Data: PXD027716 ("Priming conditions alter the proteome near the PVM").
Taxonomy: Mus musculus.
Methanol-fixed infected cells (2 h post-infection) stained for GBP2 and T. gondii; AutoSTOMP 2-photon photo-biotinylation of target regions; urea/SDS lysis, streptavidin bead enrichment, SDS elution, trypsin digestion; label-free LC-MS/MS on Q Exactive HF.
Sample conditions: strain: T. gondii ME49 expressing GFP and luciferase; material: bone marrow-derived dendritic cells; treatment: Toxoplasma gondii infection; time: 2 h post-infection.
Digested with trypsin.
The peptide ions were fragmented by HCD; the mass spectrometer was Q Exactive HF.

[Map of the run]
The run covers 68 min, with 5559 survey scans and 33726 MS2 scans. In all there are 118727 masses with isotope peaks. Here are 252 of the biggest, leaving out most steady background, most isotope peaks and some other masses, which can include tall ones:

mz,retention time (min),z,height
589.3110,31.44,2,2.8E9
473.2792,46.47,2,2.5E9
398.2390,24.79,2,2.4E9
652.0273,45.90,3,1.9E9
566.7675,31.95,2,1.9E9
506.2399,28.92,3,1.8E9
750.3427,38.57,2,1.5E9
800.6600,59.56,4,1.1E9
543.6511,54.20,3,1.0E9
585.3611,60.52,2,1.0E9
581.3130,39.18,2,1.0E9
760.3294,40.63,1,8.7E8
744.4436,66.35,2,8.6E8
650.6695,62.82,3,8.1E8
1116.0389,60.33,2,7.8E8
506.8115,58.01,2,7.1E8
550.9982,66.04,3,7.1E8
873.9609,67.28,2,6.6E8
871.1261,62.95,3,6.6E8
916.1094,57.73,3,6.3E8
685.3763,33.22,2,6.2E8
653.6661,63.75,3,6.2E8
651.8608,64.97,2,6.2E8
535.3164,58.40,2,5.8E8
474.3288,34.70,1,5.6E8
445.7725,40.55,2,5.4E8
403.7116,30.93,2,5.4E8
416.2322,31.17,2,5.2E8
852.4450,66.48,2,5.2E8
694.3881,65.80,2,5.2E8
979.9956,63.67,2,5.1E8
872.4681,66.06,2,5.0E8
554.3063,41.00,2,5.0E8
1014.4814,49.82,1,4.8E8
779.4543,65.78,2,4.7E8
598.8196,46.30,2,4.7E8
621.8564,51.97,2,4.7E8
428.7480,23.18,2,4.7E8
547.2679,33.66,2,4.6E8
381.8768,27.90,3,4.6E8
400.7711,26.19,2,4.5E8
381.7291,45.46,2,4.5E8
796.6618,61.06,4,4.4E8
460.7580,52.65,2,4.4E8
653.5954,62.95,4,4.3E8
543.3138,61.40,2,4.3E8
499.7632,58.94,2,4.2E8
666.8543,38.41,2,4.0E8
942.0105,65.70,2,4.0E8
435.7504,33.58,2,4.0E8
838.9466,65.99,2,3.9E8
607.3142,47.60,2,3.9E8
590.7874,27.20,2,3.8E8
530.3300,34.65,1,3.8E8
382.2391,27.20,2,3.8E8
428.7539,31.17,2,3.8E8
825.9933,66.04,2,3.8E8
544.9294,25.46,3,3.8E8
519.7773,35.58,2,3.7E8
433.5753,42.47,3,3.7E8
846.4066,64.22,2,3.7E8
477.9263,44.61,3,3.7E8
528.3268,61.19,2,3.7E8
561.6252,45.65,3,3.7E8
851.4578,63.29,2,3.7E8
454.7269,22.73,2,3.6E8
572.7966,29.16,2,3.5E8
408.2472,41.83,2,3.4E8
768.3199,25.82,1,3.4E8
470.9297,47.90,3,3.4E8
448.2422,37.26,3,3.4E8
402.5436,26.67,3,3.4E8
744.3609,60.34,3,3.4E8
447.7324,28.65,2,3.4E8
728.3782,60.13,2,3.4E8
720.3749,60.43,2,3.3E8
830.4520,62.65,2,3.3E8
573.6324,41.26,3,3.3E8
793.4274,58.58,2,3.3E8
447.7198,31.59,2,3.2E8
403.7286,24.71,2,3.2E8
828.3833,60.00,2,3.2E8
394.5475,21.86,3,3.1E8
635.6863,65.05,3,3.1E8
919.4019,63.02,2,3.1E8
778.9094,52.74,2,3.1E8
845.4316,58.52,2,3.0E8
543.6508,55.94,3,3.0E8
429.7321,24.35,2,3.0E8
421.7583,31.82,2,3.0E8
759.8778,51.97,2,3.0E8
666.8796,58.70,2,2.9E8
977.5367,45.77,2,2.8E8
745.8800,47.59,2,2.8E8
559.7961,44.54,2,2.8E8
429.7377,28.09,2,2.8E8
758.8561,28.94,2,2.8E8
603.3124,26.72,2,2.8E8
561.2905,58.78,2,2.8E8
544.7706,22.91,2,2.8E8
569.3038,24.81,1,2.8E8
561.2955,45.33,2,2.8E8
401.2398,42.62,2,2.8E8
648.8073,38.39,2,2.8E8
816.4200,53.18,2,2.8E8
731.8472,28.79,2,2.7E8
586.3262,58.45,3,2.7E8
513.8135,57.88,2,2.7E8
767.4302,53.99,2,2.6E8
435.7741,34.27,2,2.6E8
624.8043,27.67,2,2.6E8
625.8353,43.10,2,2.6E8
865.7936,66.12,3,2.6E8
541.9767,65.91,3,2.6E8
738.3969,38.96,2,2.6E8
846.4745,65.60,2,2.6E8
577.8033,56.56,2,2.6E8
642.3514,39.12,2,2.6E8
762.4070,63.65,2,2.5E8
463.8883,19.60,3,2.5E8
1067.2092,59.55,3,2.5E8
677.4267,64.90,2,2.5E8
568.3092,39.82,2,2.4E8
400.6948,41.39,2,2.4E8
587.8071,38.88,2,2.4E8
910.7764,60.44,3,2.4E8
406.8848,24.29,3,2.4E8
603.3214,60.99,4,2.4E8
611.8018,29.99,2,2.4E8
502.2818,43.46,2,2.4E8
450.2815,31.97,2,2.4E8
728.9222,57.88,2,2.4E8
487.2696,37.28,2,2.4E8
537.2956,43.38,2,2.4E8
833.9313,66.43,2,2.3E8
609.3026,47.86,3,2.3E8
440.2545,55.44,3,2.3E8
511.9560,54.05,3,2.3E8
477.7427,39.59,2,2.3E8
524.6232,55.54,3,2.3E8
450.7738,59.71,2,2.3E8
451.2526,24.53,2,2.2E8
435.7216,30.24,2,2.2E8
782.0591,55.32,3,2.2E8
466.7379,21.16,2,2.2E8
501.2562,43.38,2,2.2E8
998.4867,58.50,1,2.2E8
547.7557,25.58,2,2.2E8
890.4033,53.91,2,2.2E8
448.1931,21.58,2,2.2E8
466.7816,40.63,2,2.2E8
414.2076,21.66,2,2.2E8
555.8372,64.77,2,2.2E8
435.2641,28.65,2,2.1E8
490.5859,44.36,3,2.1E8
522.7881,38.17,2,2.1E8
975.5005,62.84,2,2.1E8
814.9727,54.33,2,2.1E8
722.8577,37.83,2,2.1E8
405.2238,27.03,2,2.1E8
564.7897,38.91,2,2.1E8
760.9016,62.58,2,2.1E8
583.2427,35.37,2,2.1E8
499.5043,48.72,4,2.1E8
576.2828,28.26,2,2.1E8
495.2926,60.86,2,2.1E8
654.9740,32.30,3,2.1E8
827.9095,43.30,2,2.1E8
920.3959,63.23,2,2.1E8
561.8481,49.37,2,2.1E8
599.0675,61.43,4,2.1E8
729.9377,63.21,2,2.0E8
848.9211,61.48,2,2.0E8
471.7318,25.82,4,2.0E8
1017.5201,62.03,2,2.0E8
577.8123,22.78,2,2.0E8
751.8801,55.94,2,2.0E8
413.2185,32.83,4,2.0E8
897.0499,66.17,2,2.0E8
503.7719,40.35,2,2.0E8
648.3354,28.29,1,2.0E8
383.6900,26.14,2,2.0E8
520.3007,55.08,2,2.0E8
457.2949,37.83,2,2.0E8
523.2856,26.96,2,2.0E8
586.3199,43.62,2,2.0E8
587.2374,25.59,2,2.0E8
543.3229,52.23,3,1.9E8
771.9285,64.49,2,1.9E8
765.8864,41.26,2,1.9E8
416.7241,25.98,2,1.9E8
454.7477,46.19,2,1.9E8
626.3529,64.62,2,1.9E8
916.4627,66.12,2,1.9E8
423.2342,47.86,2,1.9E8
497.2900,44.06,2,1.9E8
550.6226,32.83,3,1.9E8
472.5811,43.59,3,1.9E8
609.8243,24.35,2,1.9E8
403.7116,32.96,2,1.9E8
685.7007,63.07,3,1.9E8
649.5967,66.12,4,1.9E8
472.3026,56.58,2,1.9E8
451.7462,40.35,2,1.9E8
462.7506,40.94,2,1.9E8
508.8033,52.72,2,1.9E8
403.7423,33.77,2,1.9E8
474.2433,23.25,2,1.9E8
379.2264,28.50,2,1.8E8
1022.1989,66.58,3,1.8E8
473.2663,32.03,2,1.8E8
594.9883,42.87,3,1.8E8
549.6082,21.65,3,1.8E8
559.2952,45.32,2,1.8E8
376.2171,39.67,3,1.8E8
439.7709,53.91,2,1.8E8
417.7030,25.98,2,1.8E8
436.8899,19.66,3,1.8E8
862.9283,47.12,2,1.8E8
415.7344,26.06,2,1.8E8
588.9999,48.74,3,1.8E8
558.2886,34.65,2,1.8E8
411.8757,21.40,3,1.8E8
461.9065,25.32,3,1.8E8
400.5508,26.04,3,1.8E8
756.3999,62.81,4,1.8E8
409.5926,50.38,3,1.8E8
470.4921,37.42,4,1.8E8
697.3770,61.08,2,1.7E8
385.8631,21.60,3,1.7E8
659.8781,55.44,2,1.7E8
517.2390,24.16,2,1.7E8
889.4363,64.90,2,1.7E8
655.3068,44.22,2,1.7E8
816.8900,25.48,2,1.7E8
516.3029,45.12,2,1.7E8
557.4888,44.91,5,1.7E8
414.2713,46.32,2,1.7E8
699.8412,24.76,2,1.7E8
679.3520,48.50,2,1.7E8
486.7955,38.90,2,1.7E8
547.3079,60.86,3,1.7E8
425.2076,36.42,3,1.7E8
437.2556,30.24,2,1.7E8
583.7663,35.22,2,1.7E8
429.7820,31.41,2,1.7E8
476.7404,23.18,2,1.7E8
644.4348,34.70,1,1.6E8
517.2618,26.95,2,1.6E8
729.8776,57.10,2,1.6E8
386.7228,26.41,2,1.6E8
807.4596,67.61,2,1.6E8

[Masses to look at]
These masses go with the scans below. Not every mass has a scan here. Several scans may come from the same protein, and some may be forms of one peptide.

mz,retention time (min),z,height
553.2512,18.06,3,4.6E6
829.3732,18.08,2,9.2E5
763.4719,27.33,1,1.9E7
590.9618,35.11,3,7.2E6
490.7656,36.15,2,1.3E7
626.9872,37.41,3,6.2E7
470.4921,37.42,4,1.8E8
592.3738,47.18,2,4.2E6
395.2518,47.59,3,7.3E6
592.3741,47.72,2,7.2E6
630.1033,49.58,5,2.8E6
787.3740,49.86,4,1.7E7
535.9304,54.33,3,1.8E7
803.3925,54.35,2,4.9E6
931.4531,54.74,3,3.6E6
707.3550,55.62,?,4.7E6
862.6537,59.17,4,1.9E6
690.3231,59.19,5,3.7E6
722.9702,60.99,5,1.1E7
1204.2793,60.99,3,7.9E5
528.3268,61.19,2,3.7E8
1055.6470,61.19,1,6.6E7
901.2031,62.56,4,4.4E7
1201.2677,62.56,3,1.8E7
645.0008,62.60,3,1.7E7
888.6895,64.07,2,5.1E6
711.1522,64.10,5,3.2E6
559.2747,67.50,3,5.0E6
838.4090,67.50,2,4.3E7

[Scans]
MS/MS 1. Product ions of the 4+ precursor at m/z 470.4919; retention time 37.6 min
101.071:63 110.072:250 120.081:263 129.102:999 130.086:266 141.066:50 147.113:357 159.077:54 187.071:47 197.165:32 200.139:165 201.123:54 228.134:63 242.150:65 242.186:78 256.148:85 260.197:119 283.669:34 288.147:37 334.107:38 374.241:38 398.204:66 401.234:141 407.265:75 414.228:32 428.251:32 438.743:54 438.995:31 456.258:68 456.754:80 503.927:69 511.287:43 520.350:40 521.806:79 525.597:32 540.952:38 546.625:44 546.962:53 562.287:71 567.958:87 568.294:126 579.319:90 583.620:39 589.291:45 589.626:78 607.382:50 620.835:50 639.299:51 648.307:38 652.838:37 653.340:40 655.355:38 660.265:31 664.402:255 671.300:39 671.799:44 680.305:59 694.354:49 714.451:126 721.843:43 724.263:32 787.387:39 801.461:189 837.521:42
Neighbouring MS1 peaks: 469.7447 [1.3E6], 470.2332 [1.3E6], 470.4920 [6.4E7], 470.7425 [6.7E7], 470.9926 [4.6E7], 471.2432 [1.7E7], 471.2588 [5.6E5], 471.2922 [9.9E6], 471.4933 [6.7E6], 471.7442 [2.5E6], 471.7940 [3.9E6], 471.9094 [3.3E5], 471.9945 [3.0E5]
Proposed sequence: LKGEM[Oxidation]M[Oxidation]DLQHGSLFLK
Est. probability: 0.99
Runners-up: nothing close
Peak assignments: imm(Q) = 101.071 | imm(H) = 110.072 | imm(F) = 120.081 | y1-H2O = 129.102 | y1-NH3 = 130.086 | y1 = 147.113 | internal GE-CO = 159.077 | internal GE = 187.071 | internal SL = 201.123 | internal LQ = 242.150 | b2 = 242.186 | y2 = 260.197 | b5 2+ = 288.147 | internal GEM[Oxidation] = 334.107 | internal LFL = 374.241 | y7 2+ = 401.234 | y3 = 407.265 | b4 = 428.251 | y8-H2O 2+ = 456.258 | y8-NH3 2+ = 456.754 | b5-CH4SO = 511.287 | y4 = 520.350 | y9 2+ = 521.806 | y10 2+ = 579.319 | y15 3+ = 589.291 | y15 3+ M+1 = 589.626 | y5 = 607.382 | y11-CH4SO 2+ = 620.835 | y11 2+ = 652.838 | y11 2+ M+1 = 653.340 | y6 = 664.402 | b12-H2O 2+ = 671.300 | b12-NH3 2+ = 671.799 | b12 2+ = 680.305 | y7 = 801.461

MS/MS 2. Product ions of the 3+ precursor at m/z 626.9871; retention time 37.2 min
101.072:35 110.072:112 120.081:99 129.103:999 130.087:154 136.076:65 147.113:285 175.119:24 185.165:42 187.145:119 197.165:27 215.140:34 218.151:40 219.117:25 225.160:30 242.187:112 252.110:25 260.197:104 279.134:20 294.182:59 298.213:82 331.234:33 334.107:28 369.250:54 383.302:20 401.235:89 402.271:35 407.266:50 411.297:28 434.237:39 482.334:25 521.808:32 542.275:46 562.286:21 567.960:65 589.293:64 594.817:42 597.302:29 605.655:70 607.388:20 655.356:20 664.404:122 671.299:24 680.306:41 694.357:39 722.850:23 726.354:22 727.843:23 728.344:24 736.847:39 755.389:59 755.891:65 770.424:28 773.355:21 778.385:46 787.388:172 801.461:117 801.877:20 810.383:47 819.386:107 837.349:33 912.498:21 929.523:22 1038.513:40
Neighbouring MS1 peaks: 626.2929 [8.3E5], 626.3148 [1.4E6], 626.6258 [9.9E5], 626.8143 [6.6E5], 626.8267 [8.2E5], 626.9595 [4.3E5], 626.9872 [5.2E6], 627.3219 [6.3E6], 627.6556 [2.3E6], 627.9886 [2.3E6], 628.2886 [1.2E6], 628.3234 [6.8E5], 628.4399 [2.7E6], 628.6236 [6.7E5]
Same neutral mass as scan 1, in a different charge state and at about the same time. Recurring here: that scan's y2, y3, y5, y6, y7, y7 2+, y9 2+ and y15 3+.
Proposed sequence: LKGEM[Oxidation]M[Oxidation]DLQHGSLFLK
Est. probability: 0.99
Runners-up: nothing close
Peak assignments: imm(Q) = 101.072 | imm(H) = 110.072 | imm(F) = 120.081 | y1-H2O = 129.103 | y1-NH3 = 130.087 | y1 = 147.113 | b2-NH3 = 225.160 | b2 = 242.187 | y2 = 260.197 | internal GEM[Oxidation] = 334.107 | y7 2+ = 401.235 | y3 = 407.266 | y9 2+ = 521.808 | y15 3+ = 589.293 | p-CH4SO 3+ = 605.655 | y5 = 607.388 | y6 = 664.404 | b12-H2O 2+ = 671.299 | b12 2+ = 680.306 | y12-CH4SO 2+ = 694.357 | y12 2+ = 726.354 | b13-H2O 2+ = 727.843 | b13-H2O 2+ M+1 = 728.344 | b13 2+ = 736.847 | b7-CH4SO = 773.355 | y14-CH4SO 2+ = 787.388 | y7 = 801.461 | b14-NH3 2+ = 801.877 | b14 2+ = 810.383 | y14 2+ = 819.386 | b7 = 837.349 | y8-NH3 = 912.498 | y8 = 929.523

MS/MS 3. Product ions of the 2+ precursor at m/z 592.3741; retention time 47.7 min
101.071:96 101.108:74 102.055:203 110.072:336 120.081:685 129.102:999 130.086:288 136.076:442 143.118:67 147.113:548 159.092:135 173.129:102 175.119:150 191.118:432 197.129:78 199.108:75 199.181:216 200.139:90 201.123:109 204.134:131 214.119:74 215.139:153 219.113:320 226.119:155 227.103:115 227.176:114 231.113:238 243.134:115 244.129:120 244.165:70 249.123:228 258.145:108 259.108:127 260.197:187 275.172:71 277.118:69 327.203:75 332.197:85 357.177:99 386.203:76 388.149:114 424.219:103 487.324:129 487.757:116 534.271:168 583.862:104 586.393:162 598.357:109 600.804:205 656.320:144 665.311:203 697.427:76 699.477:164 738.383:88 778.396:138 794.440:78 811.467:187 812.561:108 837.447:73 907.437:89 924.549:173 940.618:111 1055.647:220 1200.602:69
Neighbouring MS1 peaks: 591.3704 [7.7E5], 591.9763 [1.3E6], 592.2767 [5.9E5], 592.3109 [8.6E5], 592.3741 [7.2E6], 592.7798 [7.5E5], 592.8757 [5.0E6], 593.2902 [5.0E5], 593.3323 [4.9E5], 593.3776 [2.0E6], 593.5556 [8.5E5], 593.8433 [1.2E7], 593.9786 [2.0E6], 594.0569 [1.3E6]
Proposed sequence: KDQLIVNLLK
Est. probability: 0.99
Runners-up: nothing close
Peak assignments: imm(Q) = 101.071 | a1 = 101.108 | y1-H2O = 129.102 | y1-NH3 = 130.086 | y1 = 147.113 | b2-H2O = 226.119 | b2-NH3 = 227.103 | b2 = 244.129 | y2 = 260.197 | internal IVN = 327.203 | internal DQL = 357.177 | y4 = 487.324 | p-NH3 2+ = 583.862 | y5 = 586.393 | b5 = 598.357 | b6 = 697.427 | y6 = 699.477 | b7-NH3 = 794.440 | b7 = 811.467 | y7 = 812.561 | b8 = 924.549 | y8 = 940.618 | y9 = 1055.647

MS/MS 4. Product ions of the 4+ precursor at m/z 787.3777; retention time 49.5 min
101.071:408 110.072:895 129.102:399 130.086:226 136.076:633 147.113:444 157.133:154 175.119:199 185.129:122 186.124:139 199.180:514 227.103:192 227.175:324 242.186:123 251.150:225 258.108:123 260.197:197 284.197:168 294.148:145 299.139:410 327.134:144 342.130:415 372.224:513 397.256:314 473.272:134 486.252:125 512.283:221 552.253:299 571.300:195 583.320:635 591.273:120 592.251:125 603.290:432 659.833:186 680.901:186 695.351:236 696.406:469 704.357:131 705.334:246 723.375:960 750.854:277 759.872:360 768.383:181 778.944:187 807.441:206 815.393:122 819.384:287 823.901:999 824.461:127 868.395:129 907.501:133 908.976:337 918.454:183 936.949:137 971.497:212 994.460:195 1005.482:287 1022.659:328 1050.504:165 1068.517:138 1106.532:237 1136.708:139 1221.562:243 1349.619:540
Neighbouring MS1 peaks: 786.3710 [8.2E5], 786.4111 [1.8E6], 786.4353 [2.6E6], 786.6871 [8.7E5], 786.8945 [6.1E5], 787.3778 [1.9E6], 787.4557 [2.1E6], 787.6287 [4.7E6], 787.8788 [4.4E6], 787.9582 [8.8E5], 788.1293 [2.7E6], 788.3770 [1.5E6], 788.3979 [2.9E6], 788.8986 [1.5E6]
Proposed sequence: YYQHLYSIHLAEQPEDSTM[Oxidation]QLADHIK
Est. probability: 0.99
Runners-up: nothing close
Peak assignments: imm(Q) = 101.071 | imm(H) = 110.072 | y1-H2O = 129.102 | y1-NH3 = 130.086 | imm(Y) = 136.076 | y1 = 147.113 | internal LA-CO = 157.133 | internal LA = 185.129 | internal PE = 227.103 | y2-H2O = 242.186 | internal HL = 251.150 | internal EQ = 258.108 | y2 = 260.197 | a2 = 299.139 | b2 = 327.134 | internal PED = 342.130 | y3 = 397.256 | y8 2+ = 486.252 | y4 = 512.283 | y5 = 583.320 | b4 = 592.251 | b9 2+ = 603.290 | b10 2+ = 659.833 | b11 2+ = 695.351 | y6 = 696.406 | b5 = 705.334 | y13 2+ = 750.854 | b12 2+ = 759.872 | y7-NH3 = 807.441 | b13-NH3 2+ = 815.393 | b13 2+ = 823.901 | y7 = 824.461 | b6 = 868.395 | y8-CH4SO = 907.501 | b15 2+ = 936.949 | y8 = 971.497 | b16 2+ = 994.460 | b8-H2O = 1050.504 | b8 = 1068.517

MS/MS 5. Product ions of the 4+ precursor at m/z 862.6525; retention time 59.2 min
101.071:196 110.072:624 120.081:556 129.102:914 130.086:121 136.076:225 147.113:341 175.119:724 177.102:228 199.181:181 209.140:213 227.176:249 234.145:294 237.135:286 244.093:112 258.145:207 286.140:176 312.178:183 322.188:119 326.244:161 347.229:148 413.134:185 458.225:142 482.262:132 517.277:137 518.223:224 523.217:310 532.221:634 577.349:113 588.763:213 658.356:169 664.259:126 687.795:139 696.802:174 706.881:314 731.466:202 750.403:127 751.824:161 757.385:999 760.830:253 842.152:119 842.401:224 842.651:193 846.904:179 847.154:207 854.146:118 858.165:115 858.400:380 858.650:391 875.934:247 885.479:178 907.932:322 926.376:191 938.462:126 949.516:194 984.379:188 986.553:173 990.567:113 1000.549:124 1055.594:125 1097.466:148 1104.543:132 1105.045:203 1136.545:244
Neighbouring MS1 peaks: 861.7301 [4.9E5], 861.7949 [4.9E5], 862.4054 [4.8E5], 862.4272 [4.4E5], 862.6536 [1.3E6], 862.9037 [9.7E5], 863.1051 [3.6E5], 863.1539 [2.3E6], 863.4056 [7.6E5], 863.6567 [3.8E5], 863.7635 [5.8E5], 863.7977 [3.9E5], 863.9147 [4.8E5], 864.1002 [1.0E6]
Proposed sequence: EGSSHNWQHITDQIGM[Oxidation]FC[Carbamidomethyl]FTGLKPEQVER
Est. probability: 0.90
Runners-up: nothing close
Peak assignments: imm(Q) = 101.071 | imm(H) = 110.072 | imm(F) = 120.081 | y1 = 175.119 | internal DQ = 244.093 | internal ITDQ = 458.225 | b9-H2O 2+ = 523.217 | b9 2+ = 532.221 | b10 2+ = 588.763 | b12-H2O 2+ = 687.795 | b12 2+ = 696.802 | b13-H2O 2+ = 751.824 | y6 = 757.385 | b13 2+ = 760.830 | p-NH3 4+ = 858.400 | p-NH3 4+ M+1 = 858.650 | y15-CH4SO 2+ = 875.934 | y7 = 885.479 | y15 2+ = 907.932 | b8 = 926.376 | y9 = 1055.594 | y19-CH4SO 2+ = 1104.543 | y19-CH4SO 2+ M+1 = 1105.045 | y19 2+ = 1136.545

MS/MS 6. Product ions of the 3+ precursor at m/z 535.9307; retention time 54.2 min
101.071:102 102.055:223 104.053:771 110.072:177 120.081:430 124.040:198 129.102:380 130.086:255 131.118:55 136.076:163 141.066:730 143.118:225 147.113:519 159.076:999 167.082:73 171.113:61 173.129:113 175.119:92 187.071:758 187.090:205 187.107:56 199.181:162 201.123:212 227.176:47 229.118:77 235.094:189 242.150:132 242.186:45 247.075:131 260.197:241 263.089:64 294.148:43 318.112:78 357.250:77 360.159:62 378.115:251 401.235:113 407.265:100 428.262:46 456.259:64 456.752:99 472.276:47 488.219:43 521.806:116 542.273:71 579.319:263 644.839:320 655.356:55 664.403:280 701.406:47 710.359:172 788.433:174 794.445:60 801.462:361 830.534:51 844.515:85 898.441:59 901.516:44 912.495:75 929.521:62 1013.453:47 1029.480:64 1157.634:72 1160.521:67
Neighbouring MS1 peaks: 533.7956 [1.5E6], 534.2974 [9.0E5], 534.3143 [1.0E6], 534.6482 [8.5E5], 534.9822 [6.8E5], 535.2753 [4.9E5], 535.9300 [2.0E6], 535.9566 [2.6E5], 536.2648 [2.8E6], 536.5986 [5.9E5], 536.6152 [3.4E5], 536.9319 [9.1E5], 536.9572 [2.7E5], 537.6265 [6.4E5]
Relative to scan 1, the neutral mass is about 273.17 Da lighter. Recurring here: scan 1's y1, y2, y3, y6, y7, y7 2+, y9 2+ and y10 2+.
Proposed sequence: GEMMDLQHGSLFLK
Est. probability: 0.99
Runners-up: nothing close
Peak assignments: imm(Q) = 101.071 | imm(E) = 102.055 | imm(M) = 104.053 | imm(H) = 110.072 | imm(F) = 120.081 | y1-H2O = 129.102 | y1-NH3 = 130.086 | y1 = 147.113 | a2 = 159.076 | internal SL-CO = 173.129 | b2 = 187.071 | internal SL = 201.123 | internal DL = 229.118 | internal MM-CO = 235.094 | internal LQ = 242.150 | y2-H2O = 242.186 | internal MD = 247.075 | y2 = 260.197 | internal MM = 263.089 | b3 = 318.112 | internal MDL = 360.159 | internal MMD = 378.115 | y7 2+ = 401.235 | y3 = 407.265 | y8-H2O 2+ = 456.259 | y8-NH3 2+ = 456.752 | internal MDLQ = 488.219 | y9 2+ = 521.806 | y10 2+ = 579.319 | y11 2+ = 644.839 | y6 = 664.403 | y12 2+ = 710.359 | y7 = 801.462 | y8-NH3 = 912.495 | y8 = 929.521 | y10 = 1157.634
Likely co-fragmented peptide: GLISALC[Carbamidomethyl]PLK (2+, m/z 536.32): b2 = 171.113 | y3 = 357.250 | y6 = 701.406 | y7 = 788.433 | y8 = 901.516

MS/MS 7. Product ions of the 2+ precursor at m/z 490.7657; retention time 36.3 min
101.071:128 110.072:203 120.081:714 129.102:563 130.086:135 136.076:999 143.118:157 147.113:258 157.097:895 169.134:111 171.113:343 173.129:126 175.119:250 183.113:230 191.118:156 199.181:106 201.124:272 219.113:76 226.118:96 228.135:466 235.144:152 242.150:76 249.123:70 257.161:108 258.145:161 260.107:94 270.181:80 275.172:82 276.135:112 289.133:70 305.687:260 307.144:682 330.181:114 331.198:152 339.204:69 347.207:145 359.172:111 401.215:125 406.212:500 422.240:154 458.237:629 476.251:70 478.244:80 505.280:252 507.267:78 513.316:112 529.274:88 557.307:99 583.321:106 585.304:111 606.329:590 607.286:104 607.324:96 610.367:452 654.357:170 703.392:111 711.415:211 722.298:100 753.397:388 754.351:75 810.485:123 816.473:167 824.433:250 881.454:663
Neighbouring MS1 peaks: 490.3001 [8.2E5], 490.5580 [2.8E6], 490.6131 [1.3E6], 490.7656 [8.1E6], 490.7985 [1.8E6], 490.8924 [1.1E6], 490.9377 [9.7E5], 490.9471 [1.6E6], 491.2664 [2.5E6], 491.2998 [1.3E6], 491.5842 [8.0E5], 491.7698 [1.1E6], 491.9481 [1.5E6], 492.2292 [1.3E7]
Proposed sequence: VGAFTVVC[Carbamidomethyl]K
Est. probability: 0.99
Runners-up: nothing close
Peak assignments: imm(F) = 120.081 | a2 = 129.102 | y1-NH3 = 130.086 | y1 = 147.113 | b2 = 157.097 | internal TV-CO = 173.129 | internal TV-H2O = 183.113 | internal AF-CO = 191.118 | internal TV = 201.124 | internal AF = 219.113 | b3 = 228.135 | internal FT = 249.123 | internal VC[Carbamidomethyl] = 260.107 | internal GAF = 276.135 | y2-H2O = 289.133 | y2 = 307.144 | internal VVC[Carbamidomethyl] = 359.172 | y3 = 406.212 | b5-H2O = 458.237 | b5 = 476.251 | y4 = 505.280 | b6-H2O = 557.307 | y5 = 606.329 | y6 = 753.397 | y7 = 824.433 | y8 = 881.454
Likely co-fragmented peptide: EVFEMATR (2+, m/z 491.74): y1 = 175.119 | y3 = 347.207 | y4 = 478.244 | y5 = 607.286 | y6 = 754.351

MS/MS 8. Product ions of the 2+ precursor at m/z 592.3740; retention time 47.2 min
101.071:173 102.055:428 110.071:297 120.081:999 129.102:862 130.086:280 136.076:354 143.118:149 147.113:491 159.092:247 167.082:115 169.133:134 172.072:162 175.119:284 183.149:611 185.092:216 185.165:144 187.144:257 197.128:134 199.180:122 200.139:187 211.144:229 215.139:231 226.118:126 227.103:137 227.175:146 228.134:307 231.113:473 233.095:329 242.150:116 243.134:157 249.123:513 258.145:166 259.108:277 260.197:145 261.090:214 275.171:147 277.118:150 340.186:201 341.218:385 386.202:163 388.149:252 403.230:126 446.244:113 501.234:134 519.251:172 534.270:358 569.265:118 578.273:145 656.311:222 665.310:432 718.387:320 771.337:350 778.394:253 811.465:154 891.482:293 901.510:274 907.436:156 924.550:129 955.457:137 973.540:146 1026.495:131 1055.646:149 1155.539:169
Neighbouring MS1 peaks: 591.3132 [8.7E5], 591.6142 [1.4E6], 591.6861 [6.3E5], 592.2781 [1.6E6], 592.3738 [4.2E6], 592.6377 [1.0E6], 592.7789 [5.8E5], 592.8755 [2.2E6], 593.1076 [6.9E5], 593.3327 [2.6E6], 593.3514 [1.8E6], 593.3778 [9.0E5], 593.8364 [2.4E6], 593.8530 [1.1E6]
Same precursor as scan 3. Recurring here: that scan's b7, b8, y1, y2 and y9.
Proposed sequence: KDQLIVNLLK
Est. probability: 0.75
Runners-up: nothing close
Peak assignments: imm(Q) = 101.071 | y1-H2O = 129.102 | y1-NH3 = 130.086 | y1 = 147.113 | b2-H2O = 226.118 | b2-NH3 = 227.103 | y2 = 260.197 | b7 = 811.465 | b8 = 924.550 | y9 = 1055.646

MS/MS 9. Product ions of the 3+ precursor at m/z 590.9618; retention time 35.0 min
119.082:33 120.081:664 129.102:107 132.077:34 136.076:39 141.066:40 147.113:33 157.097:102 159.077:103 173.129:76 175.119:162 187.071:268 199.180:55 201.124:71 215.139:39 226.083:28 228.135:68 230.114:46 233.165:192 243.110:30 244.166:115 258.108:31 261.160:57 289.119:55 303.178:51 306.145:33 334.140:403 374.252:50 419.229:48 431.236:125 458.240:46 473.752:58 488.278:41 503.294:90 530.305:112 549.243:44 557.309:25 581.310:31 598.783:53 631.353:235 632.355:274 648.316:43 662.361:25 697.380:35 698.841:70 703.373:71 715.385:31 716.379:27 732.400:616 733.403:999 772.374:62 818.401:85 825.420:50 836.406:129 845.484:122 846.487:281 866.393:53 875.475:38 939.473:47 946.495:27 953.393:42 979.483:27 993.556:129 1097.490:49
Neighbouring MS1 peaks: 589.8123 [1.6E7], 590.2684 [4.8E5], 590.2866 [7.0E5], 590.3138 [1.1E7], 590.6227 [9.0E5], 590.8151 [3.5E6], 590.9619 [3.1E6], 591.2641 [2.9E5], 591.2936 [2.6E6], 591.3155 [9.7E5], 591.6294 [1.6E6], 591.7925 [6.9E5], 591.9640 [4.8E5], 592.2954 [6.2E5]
Relative to scan 7, the neutral mass is about 790.35 Da heavier. The peaks in common include scan 7's b2 and b3. Shifted by that mass: scan 7's y2 to 1097.490 (y9 here).
Proposed sequence: VGAFTVVC[Trioxidation]KDAEEAKR
Est. probability: 0.90
Runners-up: nothing close
Peak assignments: imm(F) = 120.081 | a2 = 129.102 | b2 = 157.097 | y1 = 175.119 | b3 = 228.135 | y3 = 374.252 | internal AFTV = 419.229 | b5-H2O = 458.240 | y8 2+ = 473.752 | y4 = 503.294 | y9 2+ = 549.243 | b6-H2O = 557.309 | y10 2+ = 598.783 | y11 2+ = 648.316 | y12 2+ = 698.841 | y6 = 703.373 | y13 2+ = 772.374 | y7 = 818.401 | y15 2+ = 836.406 | y8 = 946.495 | y9 = 1097.490

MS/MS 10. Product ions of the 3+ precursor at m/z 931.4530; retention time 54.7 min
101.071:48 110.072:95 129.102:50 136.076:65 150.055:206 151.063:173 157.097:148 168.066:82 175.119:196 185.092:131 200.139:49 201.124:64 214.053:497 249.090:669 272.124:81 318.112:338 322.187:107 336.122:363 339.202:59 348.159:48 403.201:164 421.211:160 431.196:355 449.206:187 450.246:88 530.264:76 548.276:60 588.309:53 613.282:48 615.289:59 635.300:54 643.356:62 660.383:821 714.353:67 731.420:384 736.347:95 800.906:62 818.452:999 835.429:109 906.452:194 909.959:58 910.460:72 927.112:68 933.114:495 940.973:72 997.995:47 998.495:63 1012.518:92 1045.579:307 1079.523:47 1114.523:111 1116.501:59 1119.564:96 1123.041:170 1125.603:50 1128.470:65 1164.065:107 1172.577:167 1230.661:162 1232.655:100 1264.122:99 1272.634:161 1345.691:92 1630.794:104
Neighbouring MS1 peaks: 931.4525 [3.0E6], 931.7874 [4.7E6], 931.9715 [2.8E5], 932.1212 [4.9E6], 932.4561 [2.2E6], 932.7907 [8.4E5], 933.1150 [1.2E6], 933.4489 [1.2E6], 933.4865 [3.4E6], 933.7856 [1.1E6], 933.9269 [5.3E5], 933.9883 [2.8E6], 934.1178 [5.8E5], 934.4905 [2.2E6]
Proposed sequence: TM[Oxidation]SIVSYNHLGNNDGQNLSAPLQFR
Est. probability: 0.99
Runners-up: nothing close
Peak assignments: imm(Q) = 101.071 | imm(H) = 110.072 | imm(Y) = 136.076 | y1 = 175.119 | b2-CH4SO = 185.092 | internal SI = 201.124 | b2 = 249.090 | b3-CH4SO = 272.124 | b3-H2O = 318.112 | y2 = 322.187 | b3 = 336.122 | internal PLQ = 339.202 | internal M[Oxidation]SI = 348.159 | a4 = 421.211 | b4-H2O = 431.196 | b4 = 449.206 | y3 = 450.246 | b5-H2O = 530.264 | b5 = 548.276 | y5-NH3 = 643.356 | y5 = 660.383 | y6 = 731.420 | y7 = 818.452 | y17 2+ = 940.973 | y18 2+ = 997.995 | y18 2+ M+1 = 998.495 | y9 = 1045.579 | y19 2+ = 1079.523 | y20-NH3 2+ = 1114.523 | y20 2+ = 1123.041 | y21-NH3 2+ = 1164.065 | y21 2+ = 1172.577 | y11 = 1230.661 | y23-NH3 2+ = 1264.122 | y23 2+ = 1272.634 | y12 = 1345.691 | y15 = 1630.794

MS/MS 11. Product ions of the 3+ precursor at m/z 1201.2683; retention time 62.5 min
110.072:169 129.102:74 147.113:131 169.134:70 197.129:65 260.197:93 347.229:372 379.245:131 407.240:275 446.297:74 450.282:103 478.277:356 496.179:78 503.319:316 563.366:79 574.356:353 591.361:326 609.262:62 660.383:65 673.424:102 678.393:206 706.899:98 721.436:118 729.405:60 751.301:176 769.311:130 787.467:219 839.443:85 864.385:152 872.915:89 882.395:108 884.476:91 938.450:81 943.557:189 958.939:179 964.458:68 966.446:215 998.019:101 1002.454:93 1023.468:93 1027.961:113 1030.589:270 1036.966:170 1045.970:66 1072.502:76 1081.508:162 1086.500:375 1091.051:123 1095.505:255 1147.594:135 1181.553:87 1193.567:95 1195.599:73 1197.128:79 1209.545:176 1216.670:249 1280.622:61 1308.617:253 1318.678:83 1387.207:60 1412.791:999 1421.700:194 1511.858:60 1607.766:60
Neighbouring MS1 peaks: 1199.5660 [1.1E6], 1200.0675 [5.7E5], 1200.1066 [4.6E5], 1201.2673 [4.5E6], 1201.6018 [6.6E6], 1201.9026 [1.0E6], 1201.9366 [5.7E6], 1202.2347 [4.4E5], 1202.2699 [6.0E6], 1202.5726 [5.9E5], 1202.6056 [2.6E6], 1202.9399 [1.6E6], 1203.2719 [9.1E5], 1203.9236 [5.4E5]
Proposed sequence: LGVHALSC[Trioxidation]HGWVLGEHGDSSVPVWSGVNVAGVSLK
Est. probability: 0.90
Runners-up: nothing close
Peak assignments: imm(H) = 110.072 | y1-H2O = 129.102 | y1 = 147.113 | internal VP-CO = 169.134 | internal VP = 197.129 | y2 = 260.197 | y3 = 347.229 | a4 = 379.245 | b4 = 407.240 | y4 = 446.297 | a5 = 450.282 | b5 = 478.277 | y5 = 503.319 | a6 = 563.366 | y6 = 574.356 | b6 = 591.361 | b7-H2O = 660.383 | y7 = 673.424 | b7 = 678.393 | y14 2+ = 706.899 | y8 = 787.467 | b16 2+ = 872.915 | a9 = 938.450 | y10 = 943.557 | b18 2+ = 958.939 | b9 = 966.446 | y20 2+ = 998.019 | b19 2+ = 1002.454 | b10 = 1023.468 | y11 = 1030.589 | b20-H2O 2+ = 1036.966 | b20 2+ = 1045.970 | b21-H2O 2+ = 1086.500 | y22 2+ = 1091.051 | b21 2+ = 1095.505 | y23 2+ = 1147.594 | a11 = 1181.553 | b23 2+ = 1193.567 | p-NH3 3+ = 1195.599 | y24 2+ = 1197.128 | b11 = 1209.545 | y12 = 1216.670 | a12 = 1280.622 | b12 = 1308.617 | y26 2+ = 1318.678 | y27 2+ = 1387.207 | y14 = 1412.791 | b13 = 1421.700 | y15 = 1511.858 | b15 = 1607.766

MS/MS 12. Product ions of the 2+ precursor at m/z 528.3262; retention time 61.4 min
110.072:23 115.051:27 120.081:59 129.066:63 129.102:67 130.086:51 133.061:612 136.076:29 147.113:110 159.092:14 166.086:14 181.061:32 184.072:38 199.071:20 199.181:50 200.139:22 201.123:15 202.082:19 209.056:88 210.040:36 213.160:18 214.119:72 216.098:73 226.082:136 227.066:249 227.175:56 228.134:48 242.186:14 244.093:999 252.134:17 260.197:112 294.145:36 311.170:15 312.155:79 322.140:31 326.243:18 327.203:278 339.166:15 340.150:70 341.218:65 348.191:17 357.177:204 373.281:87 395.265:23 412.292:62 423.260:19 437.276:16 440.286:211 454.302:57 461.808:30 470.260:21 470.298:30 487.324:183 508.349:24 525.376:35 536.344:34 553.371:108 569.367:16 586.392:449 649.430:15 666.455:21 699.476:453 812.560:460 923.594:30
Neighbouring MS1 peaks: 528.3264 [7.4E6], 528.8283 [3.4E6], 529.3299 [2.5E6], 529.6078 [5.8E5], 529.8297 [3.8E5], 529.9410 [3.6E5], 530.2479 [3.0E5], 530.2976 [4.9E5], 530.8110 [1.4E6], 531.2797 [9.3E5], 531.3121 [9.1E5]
Against scan 3, this peptide measures about 128.10 Da lighter. Shared peaks include that scan's y1, y2, y4, y5, y6 and y7. Moved by the same mass: scan 3's b5 to 470.260 (b4 here).
Proposed sequence: DQLIVNLLK
Est. probability: 0.99
Runners-up: nothing close
Peak assignments: y1-H2O = 129.102 | y1-NH3 = 130.086 | y1 = 147.113 | internal LI-CO = 199.181 | internal NL-CO = 200.139 | internal IV = 213.160 | internal VN = 214.119 | a2 = 216.098 | b2-H2O = 226.082 | b2-NH3 = 227.066 | internal LI = 227.175 | internal NL = 228.134 | y2-H2O = 242.186 | b2 = 244.093 | y2 = 260.197 | internal LIV = 326.243 | internal IVN = 327.203 | b3-H2O = 339.166 | b3-NH3 = 340.150 | internal NLL = 341.218 | b3 = 357.177 | y3 = 373.281 | internal LIVN = 440.286 | internal QLIV = 454.302 | b4 = 470.260 | y4-NH3 = 470.298 | y4 = 487.324 | y5-NH3 = 569.367 | y5 = 586.392 | y6 = 699.476 | y7 = 812.560 | y8-NH3 = 923.594

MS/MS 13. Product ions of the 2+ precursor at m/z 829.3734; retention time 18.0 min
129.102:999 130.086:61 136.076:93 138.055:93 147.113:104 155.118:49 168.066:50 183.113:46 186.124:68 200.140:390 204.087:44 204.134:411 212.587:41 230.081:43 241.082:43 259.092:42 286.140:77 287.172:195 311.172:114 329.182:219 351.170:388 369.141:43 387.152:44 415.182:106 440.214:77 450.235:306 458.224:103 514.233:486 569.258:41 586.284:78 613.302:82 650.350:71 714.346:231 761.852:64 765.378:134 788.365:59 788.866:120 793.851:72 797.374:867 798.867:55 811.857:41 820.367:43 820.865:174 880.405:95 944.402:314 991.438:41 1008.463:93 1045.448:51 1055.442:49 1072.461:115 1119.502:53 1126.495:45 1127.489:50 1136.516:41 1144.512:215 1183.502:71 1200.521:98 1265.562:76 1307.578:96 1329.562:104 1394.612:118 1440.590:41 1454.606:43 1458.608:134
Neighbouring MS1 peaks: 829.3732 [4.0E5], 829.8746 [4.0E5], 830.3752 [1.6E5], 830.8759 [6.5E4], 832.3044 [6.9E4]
Proposed sequence: AKEEQQDDTVYM[Oxidation]GK
Est. probability: 0.99
Runners-up: nothing close
Peak assignments: y1-H2O = 129.102 | y1-NH3 = 130.086 | imm(Y) = 136.076 | y1 = 147.113 | b2-NH3 = 183.113 | y2-H2O = 186.124 | b2 = 200.140 | y2 = 204.134 | internal EE-H2O = 241.082 | internal EE = 259.092 | y3-CH4SO = 287.172 | b3-H2O = 311.172 | b3 = 329.182 | y3 = 351.170 | internal EEQ-H2O = 369.141 | internal EEQ = 387.152 | b4-H2O = 440.214 | y4-CH4SO = 450.235 | b4 = 458.224 | y4 = 514.233 | b5-NH3 = 569.258 | b5 = 586.284 | y5 = 613.302 | y6-CH4SO = 650.350 | b6 = 714.346 | y13-CH4SO 2+ = 761.852 | y7-CH4SO = 765.378 | y13 2+ = 793.851 | p-CH4SO 2+ = 797.374 | p-H2O 2+ = 820.367 | p-NH3 2+ = 820.865 | y8-CH4SO = 880.405 | b8 = 944.402 | y9-CH4SO = 1008.463 | b9 = 1045.448 | y9-NH3 = 1055.442 | y9 = 1072.461 | b10-H2O = 1126.495 | b10-NH3 = 1127.489 | y10-CH4SO = 1136.516 | b10 = 1144.512 | y10-NH3 = 1183.502 | y10 = 1200.521 | y11-CH4SO = 1265.562 | b11 = 1307.578 | y11 = 1329.562 | y12-CH4SO = 1394.612 | y12-H2O = 1440.590 | b12 = 1454.606 | y12 = 1458.608

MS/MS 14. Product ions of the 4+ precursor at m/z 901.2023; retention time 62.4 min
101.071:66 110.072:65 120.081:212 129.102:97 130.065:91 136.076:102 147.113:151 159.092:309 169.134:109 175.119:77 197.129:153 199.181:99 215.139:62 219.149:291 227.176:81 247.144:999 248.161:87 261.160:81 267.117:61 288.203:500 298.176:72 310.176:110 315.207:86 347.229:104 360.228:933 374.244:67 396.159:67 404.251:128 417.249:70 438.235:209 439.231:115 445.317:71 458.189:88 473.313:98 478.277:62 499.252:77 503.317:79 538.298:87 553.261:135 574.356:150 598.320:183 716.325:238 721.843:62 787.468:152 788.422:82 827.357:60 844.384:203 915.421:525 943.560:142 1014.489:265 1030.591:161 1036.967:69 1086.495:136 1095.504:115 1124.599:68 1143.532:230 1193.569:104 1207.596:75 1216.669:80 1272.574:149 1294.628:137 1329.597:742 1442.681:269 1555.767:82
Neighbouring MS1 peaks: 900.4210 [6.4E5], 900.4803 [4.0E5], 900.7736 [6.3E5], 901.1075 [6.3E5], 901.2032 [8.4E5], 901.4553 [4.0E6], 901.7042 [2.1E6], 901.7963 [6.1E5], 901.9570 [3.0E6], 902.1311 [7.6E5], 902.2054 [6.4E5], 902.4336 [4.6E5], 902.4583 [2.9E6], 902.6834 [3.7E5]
Proposed sequence: LGVHALSC[Trioxidation]HGWVLGEHGDSSVPVWSGVNVAGVSLK
Est. probability: 0.30
Runners-up: nothing close
Peak assignments: imm(H) = 110.072 | y1-H2O = 129.102 | y1 = 147.113 | imm(W) = 159.092 | y4-NH3 2+ = 215.139 | y3 = 347.229 | b5 = 478.277 | y5 = 503.317 | y6 = 574.356 | y8 = 787.468 | y10 = 943.560 | y11 = 1030.591 | b20-H2O 2+ = 1036.967 | b21-H2O 2+ = 1086.495 | b21 2+ = 1095.504 | b23 2+ = 1193.569 | y12 = 1216.669

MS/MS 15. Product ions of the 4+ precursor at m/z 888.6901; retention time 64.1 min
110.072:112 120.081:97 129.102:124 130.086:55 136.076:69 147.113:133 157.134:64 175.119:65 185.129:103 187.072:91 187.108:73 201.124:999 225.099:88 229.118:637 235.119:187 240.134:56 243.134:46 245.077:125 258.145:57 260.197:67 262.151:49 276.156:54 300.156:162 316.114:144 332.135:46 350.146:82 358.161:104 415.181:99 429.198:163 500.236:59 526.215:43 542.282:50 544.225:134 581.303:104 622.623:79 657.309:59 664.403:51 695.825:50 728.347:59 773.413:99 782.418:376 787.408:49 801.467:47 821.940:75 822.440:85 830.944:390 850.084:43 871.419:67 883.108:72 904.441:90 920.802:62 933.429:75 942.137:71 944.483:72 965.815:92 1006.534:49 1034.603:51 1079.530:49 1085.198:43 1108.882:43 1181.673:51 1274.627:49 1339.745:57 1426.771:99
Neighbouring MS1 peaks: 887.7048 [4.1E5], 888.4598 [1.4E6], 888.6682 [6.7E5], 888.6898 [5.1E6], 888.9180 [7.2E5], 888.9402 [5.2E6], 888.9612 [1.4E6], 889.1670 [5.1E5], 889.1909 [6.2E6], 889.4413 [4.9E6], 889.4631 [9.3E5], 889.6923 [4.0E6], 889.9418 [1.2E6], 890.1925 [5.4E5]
Proposed sequence: DLADELALVDVMEDKLKGEM[Dioxidation]M[Oxidation]DLQHGSLFLK
Est. probability: 0.15
Runners-up: DLADELALVDVM[Oxidation]EDKLKGEMM[Dioxidation]DLQHGSLFLK [0.15]; DLADELALVDVM[Oxidation]EDKLKGEM[Dioxidation]MDLQHGSLFLK [0.10]
Peak assignments (first sequence): imm(H) = 110.072 | imm(F) = 120.081 | y1-H2O = 129.102 | y1-NH3 = 130.086 | y1 = 147.113 | internal LA-CO = 157.134 | internal LA = 185.129 | internal AD = 187.072 | a2 = 201.124 | b2 = 229.118 | internal GSL-H2O = 240.134 | internal EL = 243.134 | internal DE = 245.077 | internal GSL = 258.145 | y2 = 260.197 | b3 = 300.156 | internal ADE = 316.114 | internal DEL = 358.161 | b4 = 415.181 | internal LADE = 429.198 | b5-H2O = 526.215 | b5 = 544.225 | b6 = 657.309 | y6 = 664.403 | b7 = 728.347 | y7 = 801.467 | y22 3+ = 871.419 | y23 3+ = 904.441 | y24 3+ = 942.137 | y25 3+ = 965.815

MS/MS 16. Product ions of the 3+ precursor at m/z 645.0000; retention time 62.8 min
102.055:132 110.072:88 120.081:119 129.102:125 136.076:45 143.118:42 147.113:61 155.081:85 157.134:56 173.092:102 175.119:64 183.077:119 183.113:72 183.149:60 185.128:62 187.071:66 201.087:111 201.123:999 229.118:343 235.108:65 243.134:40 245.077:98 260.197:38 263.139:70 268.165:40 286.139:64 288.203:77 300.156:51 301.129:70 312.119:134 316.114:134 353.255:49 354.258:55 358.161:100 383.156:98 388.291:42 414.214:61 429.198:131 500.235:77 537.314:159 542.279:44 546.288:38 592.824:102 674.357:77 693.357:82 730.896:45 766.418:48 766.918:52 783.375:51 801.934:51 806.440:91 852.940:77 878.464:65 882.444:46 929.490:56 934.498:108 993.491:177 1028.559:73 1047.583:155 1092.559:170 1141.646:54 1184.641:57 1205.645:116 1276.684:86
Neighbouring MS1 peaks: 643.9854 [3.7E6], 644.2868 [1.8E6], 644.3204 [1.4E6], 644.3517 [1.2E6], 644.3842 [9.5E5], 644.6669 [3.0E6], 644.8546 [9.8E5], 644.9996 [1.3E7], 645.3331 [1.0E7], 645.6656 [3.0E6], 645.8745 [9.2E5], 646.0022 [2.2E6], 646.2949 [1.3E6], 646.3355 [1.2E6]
Proposed sequence: DLADELALVDVM[Oxidation]EDKLK
Est. probability: 0.99
Runners-up: nothing close
Peak assignments: imm(E) = 102.055 | y1-H2O = 129.102 | y1 = 147.113 | a2 = 201.123 | b2 = 229.118 | y2 = 260.197 | b3 = 300.156 | internal ADE = 316.114 | internal DEL = 358.161 | y3 = 388.291 | internal LADE = 429.198 | y15 2+ = 852.940 | y7 = 878.464 | y8-CH4SO = 929.490 | y8 = 993.491 | y9-CH4SO = 1028.559 | y9 = 1092.559 | y10-CH4SO = 1141.646 | y10 = 1205.645 | y11 = 1276.684
Likely co-fragmented peptide: EAEAAIYHLQLFEELR (3+, m/z 644.67): y1 = 175.119 | b2 = 201.087 | y2 = 288.203 | y4 = 546.288 | y5 = 693.357 | y6 = 806.440 | y7 = 934.498 | y8 = 1047.583 | y9 = 1184.641

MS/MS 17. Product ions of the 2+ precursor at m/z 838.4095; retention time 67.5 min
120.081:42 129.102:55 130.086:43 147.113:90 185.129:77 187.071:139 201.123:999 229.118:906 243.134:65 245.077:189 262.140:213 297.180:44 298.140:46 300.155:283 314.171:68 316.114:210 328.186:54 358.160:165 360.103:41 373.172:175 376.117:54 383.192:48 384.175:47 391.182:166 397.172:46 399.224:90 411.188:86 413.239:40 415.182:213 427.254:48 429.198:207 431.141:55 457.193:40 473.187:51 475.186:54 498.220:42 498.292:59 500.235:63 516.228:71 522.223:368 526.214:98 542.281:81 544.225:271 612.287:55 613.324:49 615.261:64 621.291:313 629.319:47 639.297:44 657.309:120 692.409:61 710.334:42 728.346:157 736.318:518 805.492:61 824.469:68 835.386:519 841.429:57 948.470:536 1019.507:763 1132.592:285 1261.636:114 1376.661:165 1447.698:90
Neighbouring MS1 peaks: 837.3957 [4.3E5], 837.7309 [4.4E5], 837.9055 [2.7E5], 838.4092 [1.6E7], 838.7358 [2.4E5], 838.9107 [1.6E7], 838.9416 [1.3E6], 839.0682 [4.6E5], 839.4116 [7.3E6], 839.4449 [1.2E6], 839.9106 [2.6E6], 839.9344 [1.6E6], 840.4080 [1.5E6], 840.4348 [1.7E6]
Against scan 16, this peptide measures about 257.17 Da lighter. The peaks in common include scan 16's b2, b3 and y1. Shifted by that mass: that scan's y7 to 621.291 (y5 here), y8 to 736.318 (y6 here), y9 to 835.386 (y7 here), y10 to 948.470 (y8 here), y11 to 1019.507 (y9 here).
Proposed sequence: DLADELALVDVMEDK
Est. probability: 0.99
Runners-up: nothing close
Peak assignments: y1-H2O = 129.102 | y1-NH3 = 130.086 | y1 = 147.113 | internal LA = 185.129 | internal AD = 187.071 | a2 = 201.123 | b2 = 229.118 | internal EL = 243.134 | internal DE = 245.077 | y2 = 262.140 | b3 = 300.155 | internal ELA = 314.171 | internal ADE = 316.114 | internal LVD = 328.186 | internal DEL = 358.160 | y3-H2O = 373.172 | internal MED = 376.117 | y3 = 391.182 | b4-H2O = 397.172 | internal ALVD = 399.224 | b4 = 415.182 | internal ELAL = 427.254 | internal LADE = 429.198 | internal DVME = 475.186 | a5 = 516.228 | y4 = 522.223 | b5-H2O = 526.214 | b5 = 544.225 | y5 = 621.291 | b6-H2O = 639.297 | b6 = 657.309 | b7-H2O = 710.334 | b7 = 728.346 | y6 = 736.318 | y7 = 835.386 | b8 = 841.429 | y8 = 948.470 | y9 = 1019.507 | y10 = 1132.592 | y11 = 1261.636 | y12 = 1376.661 | y13 = 1447.698

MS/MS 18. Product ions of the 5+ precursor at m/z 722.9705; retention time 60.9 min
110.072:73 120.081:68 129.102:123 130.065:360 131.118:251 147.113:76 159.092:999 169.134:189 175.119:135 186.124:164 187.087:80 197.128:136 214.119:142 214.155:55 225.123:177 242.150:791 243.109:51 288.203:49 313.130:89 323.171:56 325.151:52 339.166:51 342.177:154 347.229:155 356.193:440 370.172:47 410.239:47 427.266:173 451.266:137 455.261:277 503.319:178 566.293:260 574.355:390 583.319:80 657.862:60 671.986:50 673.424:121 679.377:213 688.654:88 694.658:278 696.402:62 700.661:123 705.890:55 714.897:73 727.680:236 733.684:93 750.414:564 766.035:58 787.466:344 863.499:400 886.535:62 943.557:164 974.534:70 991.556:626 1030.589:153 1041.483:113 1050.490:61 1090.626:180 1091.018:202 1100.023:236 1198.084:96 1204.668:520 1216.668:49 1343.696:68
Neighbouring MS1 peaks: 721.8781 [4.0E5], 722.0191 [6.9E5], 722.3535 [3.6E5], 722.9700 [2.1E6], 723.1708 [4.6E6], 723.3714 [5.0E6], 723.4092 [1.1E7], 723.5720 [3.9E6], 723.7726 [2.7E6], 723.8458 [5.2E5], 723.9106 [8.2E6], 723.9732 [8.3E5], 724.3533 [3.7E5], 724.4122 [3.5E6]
Relative to scan 11, the neutral mass is about 9.03 Da heavier. Shared peaks include that scan's y3, y5, y6, y7, y8, y10, y11 and y12. Shifted by that mass, divided by the ion's charge: that scan's b20 2+ to 1050.490, b21 2+ to 1100.023, b23 2+ to 1198.084.
Proposed sequence: LGVHALSC[Carbamidomethyl]HGWVLGEHGDSSVPVWSGVNVAGVSLK
Est. probability: 0.90
Runners-up: nothing close
Peak assignments: imm(H) = 110.072 | y1-H2O = 129.102 | y1 = 147.113 | imm(W) = 159.092 | internal NVAG = 342.177 | y3 = 347.229 | y5 = 503.319 | y6 = 574.355 | y7 = 673.424 | b20 3+ = 700.661 | b21 3+ = 733.684 | b22 3+ = 766.035 | y8 = 787.466 | y9 = 886.535 | y10 = 943.557 | y11 = 1030.589 | b20-H2O 2+ = 1041.483 | b20 2+ = 1050.490 | b21-H2O 2+ = 1091.018 | b21 2+ = 1100.023 | b23 2+ = 1198.084 | y12 = 1216.668
Likely co-fragmented peptide: LQNVQIALDYLR (2+, m/z 723.41): y1 = 175.119 | b2 = 242.150 | y2 = 288.203 | b3 = 356.193 | y3 = 451.266 | b4 = 455.261 | y4 = 566.293 | b5 = 583.319 | y5 = 679.377 | b6 = 696.402 | y6 = 750.414 | y7 = 863.499 | y8 = 991.556 | y9 = 1090.626 | y10 = 1204.668

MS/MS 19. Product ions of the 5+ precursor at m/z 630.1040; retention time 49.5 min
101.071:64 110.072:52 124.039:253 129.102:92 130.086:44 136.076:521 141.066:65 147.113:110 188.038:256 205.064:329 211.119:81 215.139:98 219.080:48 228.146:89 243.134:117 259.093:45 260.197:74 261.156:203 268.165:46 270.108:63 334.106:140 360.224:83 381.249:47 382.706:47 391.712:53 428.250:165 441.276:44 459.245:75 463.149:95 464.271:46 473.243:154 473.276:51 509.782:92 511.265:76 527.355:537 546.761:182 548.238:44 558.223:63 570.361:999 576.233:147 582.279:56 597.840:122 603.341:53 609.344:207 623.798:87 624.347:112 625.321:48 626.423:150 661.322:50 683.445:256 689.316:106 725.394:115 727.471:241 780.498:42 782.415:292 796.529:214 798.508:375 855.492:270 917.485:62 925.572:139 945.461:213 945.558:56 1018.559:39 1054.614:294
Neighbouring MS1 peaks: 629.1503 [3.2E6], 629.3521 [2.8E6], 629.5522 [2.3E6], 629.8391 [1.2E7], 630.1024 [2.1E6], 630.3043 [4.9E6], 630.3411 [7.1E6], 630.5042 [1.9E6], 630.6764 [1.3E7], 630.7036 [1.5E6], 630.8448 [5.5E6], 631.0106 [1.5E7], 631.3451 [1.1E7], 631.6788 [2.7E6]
Proposed sequence: YYQHLYSIHLAEQPEDSTM[Oxidation]QLADHIK
Est. probability: 0.60
Runners-up: nothing close
Peak assignments: imm(Q) = 101.071 | imm(H) = 110.072 | y1-H2O = 129.102 | y1-NH3 = 130.086 | imm(Y) = 136.076 | y1 = 147.113 | y2 = 260.197
Likely co-fragmented peptide: ARPGEITGYM[Oxidation]ATVPGLLK (3+, m/z 630.68): b2 = 228.146 | b5 = 511.265 | y5 = 527.355 | b6 = 624.347 | y6 = 626.423 | b7 = 725.394 | y7 = 727.471 | b8 = 782.415 | y8 = 798.508

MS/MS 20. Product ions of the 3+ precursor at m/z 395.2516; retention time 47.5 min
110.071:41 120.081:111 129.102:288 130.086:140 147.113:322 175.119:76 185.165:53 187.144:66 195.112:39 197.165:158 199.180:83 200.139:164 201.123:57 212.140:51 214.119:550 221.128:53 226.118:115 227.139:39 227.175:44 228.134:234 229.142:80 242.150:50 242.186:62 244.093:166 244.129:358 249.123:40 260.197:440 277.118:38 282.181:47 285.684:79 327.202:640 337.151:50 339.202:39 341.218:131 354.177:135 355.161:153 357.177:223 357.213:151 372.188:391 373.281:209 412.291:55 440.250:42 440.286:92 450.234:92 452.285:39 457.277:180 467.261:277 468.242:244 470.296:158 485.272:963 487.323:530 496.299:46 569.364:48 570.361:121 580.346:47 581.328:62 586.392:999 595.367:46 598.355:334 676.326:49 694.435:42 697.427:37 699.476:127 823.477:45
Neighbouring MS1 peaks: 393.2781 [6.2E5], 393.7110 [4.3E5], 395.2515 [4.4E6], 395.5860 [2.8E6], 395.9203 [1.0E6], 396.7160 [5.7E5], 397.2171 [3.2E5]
The same neutral mass as scan 3, in a different charge state and at about the same time. Shared peaks include scan 3's b2, b5, b6, y1, y2, y4, y5 and y6.
Proposed sequence: KDQLIVNLLK
Est. probability: 0.99
Runners-up: nothing close
Peak assignments: y1-H2O = 129.102 | y1-NH3 = 130.086 | y1 = 147.113 | y3 2+ = 187.144 | internal LI-CO = 199.180 | internal NL-CO = 200.139 | internal VN = 214.119 | b2-H2O = 226.118 | internal LI = 227.175 | internal NL = 228.134 | internal QL = 242.150 | y2-H2O = 242.186 | internal DQ = 244.093 | b2 = 244.129 | y2 = 260.197 | internal IVN = 327.202 | internal NLL = 341.218 | b3-H2O = 354.177 | b3-NH3 = 355.161 | internal DQL = 357.177 | b3 = 372.188 | y3 = 373.281 | internal LIVN = 440.286 | a4 = 457.277 | b4-H2O = 467.261 | b4-NH3 = 468.242 | y4-NH3 = 470.296 | b4 = 485.272 | y4 = 487.323 | y5-NH3 = 569.364 | a5 = 570.361 | b5-H2O = 580.346 | b5-NH3 = 581.328 | y5 = 586.392 | b5 = 598.355 | b6 = 697.427 | y6 = 699.476

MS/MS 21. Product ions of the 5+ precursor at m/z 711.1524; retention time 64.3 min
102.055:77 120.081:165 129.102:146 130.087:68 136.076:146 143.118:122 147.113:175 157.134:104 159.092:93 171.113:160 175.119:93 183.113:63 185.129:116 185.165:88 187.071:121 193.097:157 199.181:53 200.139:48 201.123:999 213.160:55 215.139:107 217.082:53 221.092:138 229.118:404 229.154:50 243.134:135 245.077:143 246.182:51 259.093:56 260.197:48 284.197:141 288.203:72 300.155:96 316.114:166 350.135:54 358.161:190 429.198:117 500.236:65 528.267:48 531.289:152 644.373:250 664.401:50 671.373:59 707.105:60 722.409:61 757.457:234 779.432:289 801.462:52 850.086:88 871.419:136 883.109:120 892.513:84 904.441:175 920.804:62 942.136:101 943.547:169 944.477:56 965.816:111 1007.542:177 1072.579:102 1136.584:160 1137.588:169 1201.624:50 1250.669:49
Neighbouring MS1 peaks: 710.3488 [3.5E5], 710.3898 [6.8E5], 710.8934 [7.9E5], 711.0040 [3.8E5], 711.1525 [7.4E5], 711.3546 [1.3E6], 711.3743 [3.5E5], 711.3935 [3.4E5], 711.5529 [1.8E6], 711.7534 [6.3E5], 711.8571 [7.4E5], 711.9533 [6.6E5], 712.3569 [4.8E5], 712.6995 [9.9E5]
Proposed sequence: DLADELALVDVMEDKLKGEM[Dioxidation]M[Oxidation]DLQHGSLFLK
Est. probability: 0.15
Runners-up: DLADELALVDVM[Oxidation]EDKLKGEMM[Dioxidation]DLQHGSLFLK [0.10]; DLADELALVDVM[Oxidation]EDKLKGEM[Dioxidation]MDLQHGSLFLK [0.10]
Peak assignments (first sequence): imm(E) = 102.055 | imm(F) = 120.081 | y1-H2O = 129.102 | y1-NH3 = 130.087 | y1 = 147.113 | a2 = 201.123 | b2 = 229.118 | y2 = 260.197 | internal ALV = 284.197 | b3 = 300.155 | internal ADE = 316.114 | internal DEL = 358.161 | internal LADE = 429.198 | y6 = 664.401 | y7 = 801.462 | y22 3+ = 871.419 | y23 3+ = 904.441 | y24 3+ = 942.136 | y25 3+ = 965.816 | b11-H2O = 1136.584 | b11-H2O M+1 = 1137.588

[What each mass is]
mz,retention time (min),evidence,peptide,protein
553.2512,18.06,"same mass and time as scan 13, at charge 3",AKEEQQDDTVYM[Oxidation]GK,Dctn1
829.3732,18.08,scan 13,AKEEQQDDTVYM[Oxidation]GK,Dctn1
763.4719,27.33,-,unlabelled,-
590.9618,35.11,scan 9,VGAFTVVC[Trioxidation]KDAEEAKR,Got2
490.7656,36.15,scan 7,VGAFTVVC[Carbamidomethyl]K,Got2
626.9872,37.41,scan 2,LKGEM[Oxidation]M[Oxidation]DLQHGSLFLK,Ldha
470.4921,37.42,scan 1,LKGEM[Oxidation]M[Oxidation]DLQHGSLFLK,Ldha
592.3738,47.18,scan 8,KDQLIVNLLK (uncertain),"Ldha, if the peptide is right"
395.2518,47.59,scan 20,KDQLIVNLLK,Ldha
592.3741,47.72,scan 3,KDQLIVNLLK,Ldha
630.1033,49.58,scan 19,YYQHLYSIHLAEQPEDSTM[Oxidation]QLADHIK (uncertain),"Dctn1, if the peptide is right"
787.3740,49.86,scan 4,YYQHLYSIHLAEQPEDSTM[Oxidation]QLADHIK,Dctn1
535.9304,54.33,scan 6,GEMMDLQHGSLFLK,Ldha
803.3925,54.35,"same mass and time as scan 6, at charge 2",GEMMDLQHGSLFLK,Ldha
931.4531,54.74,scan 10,TM[Oxidation]SIVSYNHLGNNDGQNLSAPLQFR,Isyna1
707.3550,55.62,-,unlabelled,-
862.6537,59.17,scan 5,EGSSHNWQHITDQIGM[Oxidation]FC[Carbamidomethyl]FTGLKPEQVER,Got2
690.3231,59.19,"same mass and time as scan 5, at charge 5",EGSSHNWQHITDQIGM[Oxidation]FC[Carbamidomethyl]FTGLKPEQVER,Got2
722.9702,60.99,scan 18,LGVHALSC[Carbamidomethyl]HGWVLGEHGDSSVPVWSGVNVAGVSLK,Ldha
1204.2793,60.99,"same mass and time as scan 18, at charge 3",LGVHALSC[Carbamidomethyl]HGWVLGEHGDSSVPVWSGVNVAGVSLK,Ldha
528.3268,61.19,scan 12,DQLIVNLLK,Ldha
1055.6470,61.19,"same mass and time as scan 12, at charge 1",DQLIVNLLK,Ldha
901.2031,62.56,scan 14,LGVHALSC[Trioxidation]HGWVLGEHGDSSVPVWSGVNVAGVSLK (only a guess),"Ldha, if the peptide is right"
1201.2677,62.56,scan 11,LGVHALSC[Trioxidation]HGWVLGEHGDSSVPVWSGVNVAGVSLK,Ldha
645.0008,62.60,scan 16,DLADELALVDVM[Oxidation]EDKLK,Ldha
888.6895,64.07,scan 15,DLADELALVDVMEDKLKGEM[Dioxidation]M[Oxidation]DLQHGSLFLK (only a guess),"Ldha, if the peptide is right"
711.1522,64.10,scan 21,DLADELALVDVMEDKLKGEM[Dioxidation]M[Oxidation]DLQHGSLFLK (only a guess),"Ldha, if the peptide is right"
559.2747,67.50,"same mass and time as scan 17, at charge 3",DLADELALVDVMEDK,Ldha
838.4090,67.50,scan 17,DLADELALVDVMEDK,Ldha

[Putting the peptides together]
- Scans 1, 2, 3, 6, 11, 12, 16, 17, 18 and 20: 7 peptides of L-lactate dehydrogenase A chain (Ldha, P06151). These scans cover residues 5-14, 43-73 and 178-212 of its 332 residues. Scans 8, 14, 15 and 21 may belong here too.
- Scans 4 and 13: 2 peptides of Dynactin subunit 1 (Dctn1, O08788). These scans cover residues 726-751 and 1237-1250 of its 1281 residues. Scan 19 may belong here too.
- Scans 5, 7 and 9: 3 peptides of Aspartate aminotransferase, mitochondrial (Got2, P05202). These scans cover residues 288-303 and 365-393 of its 430 residues.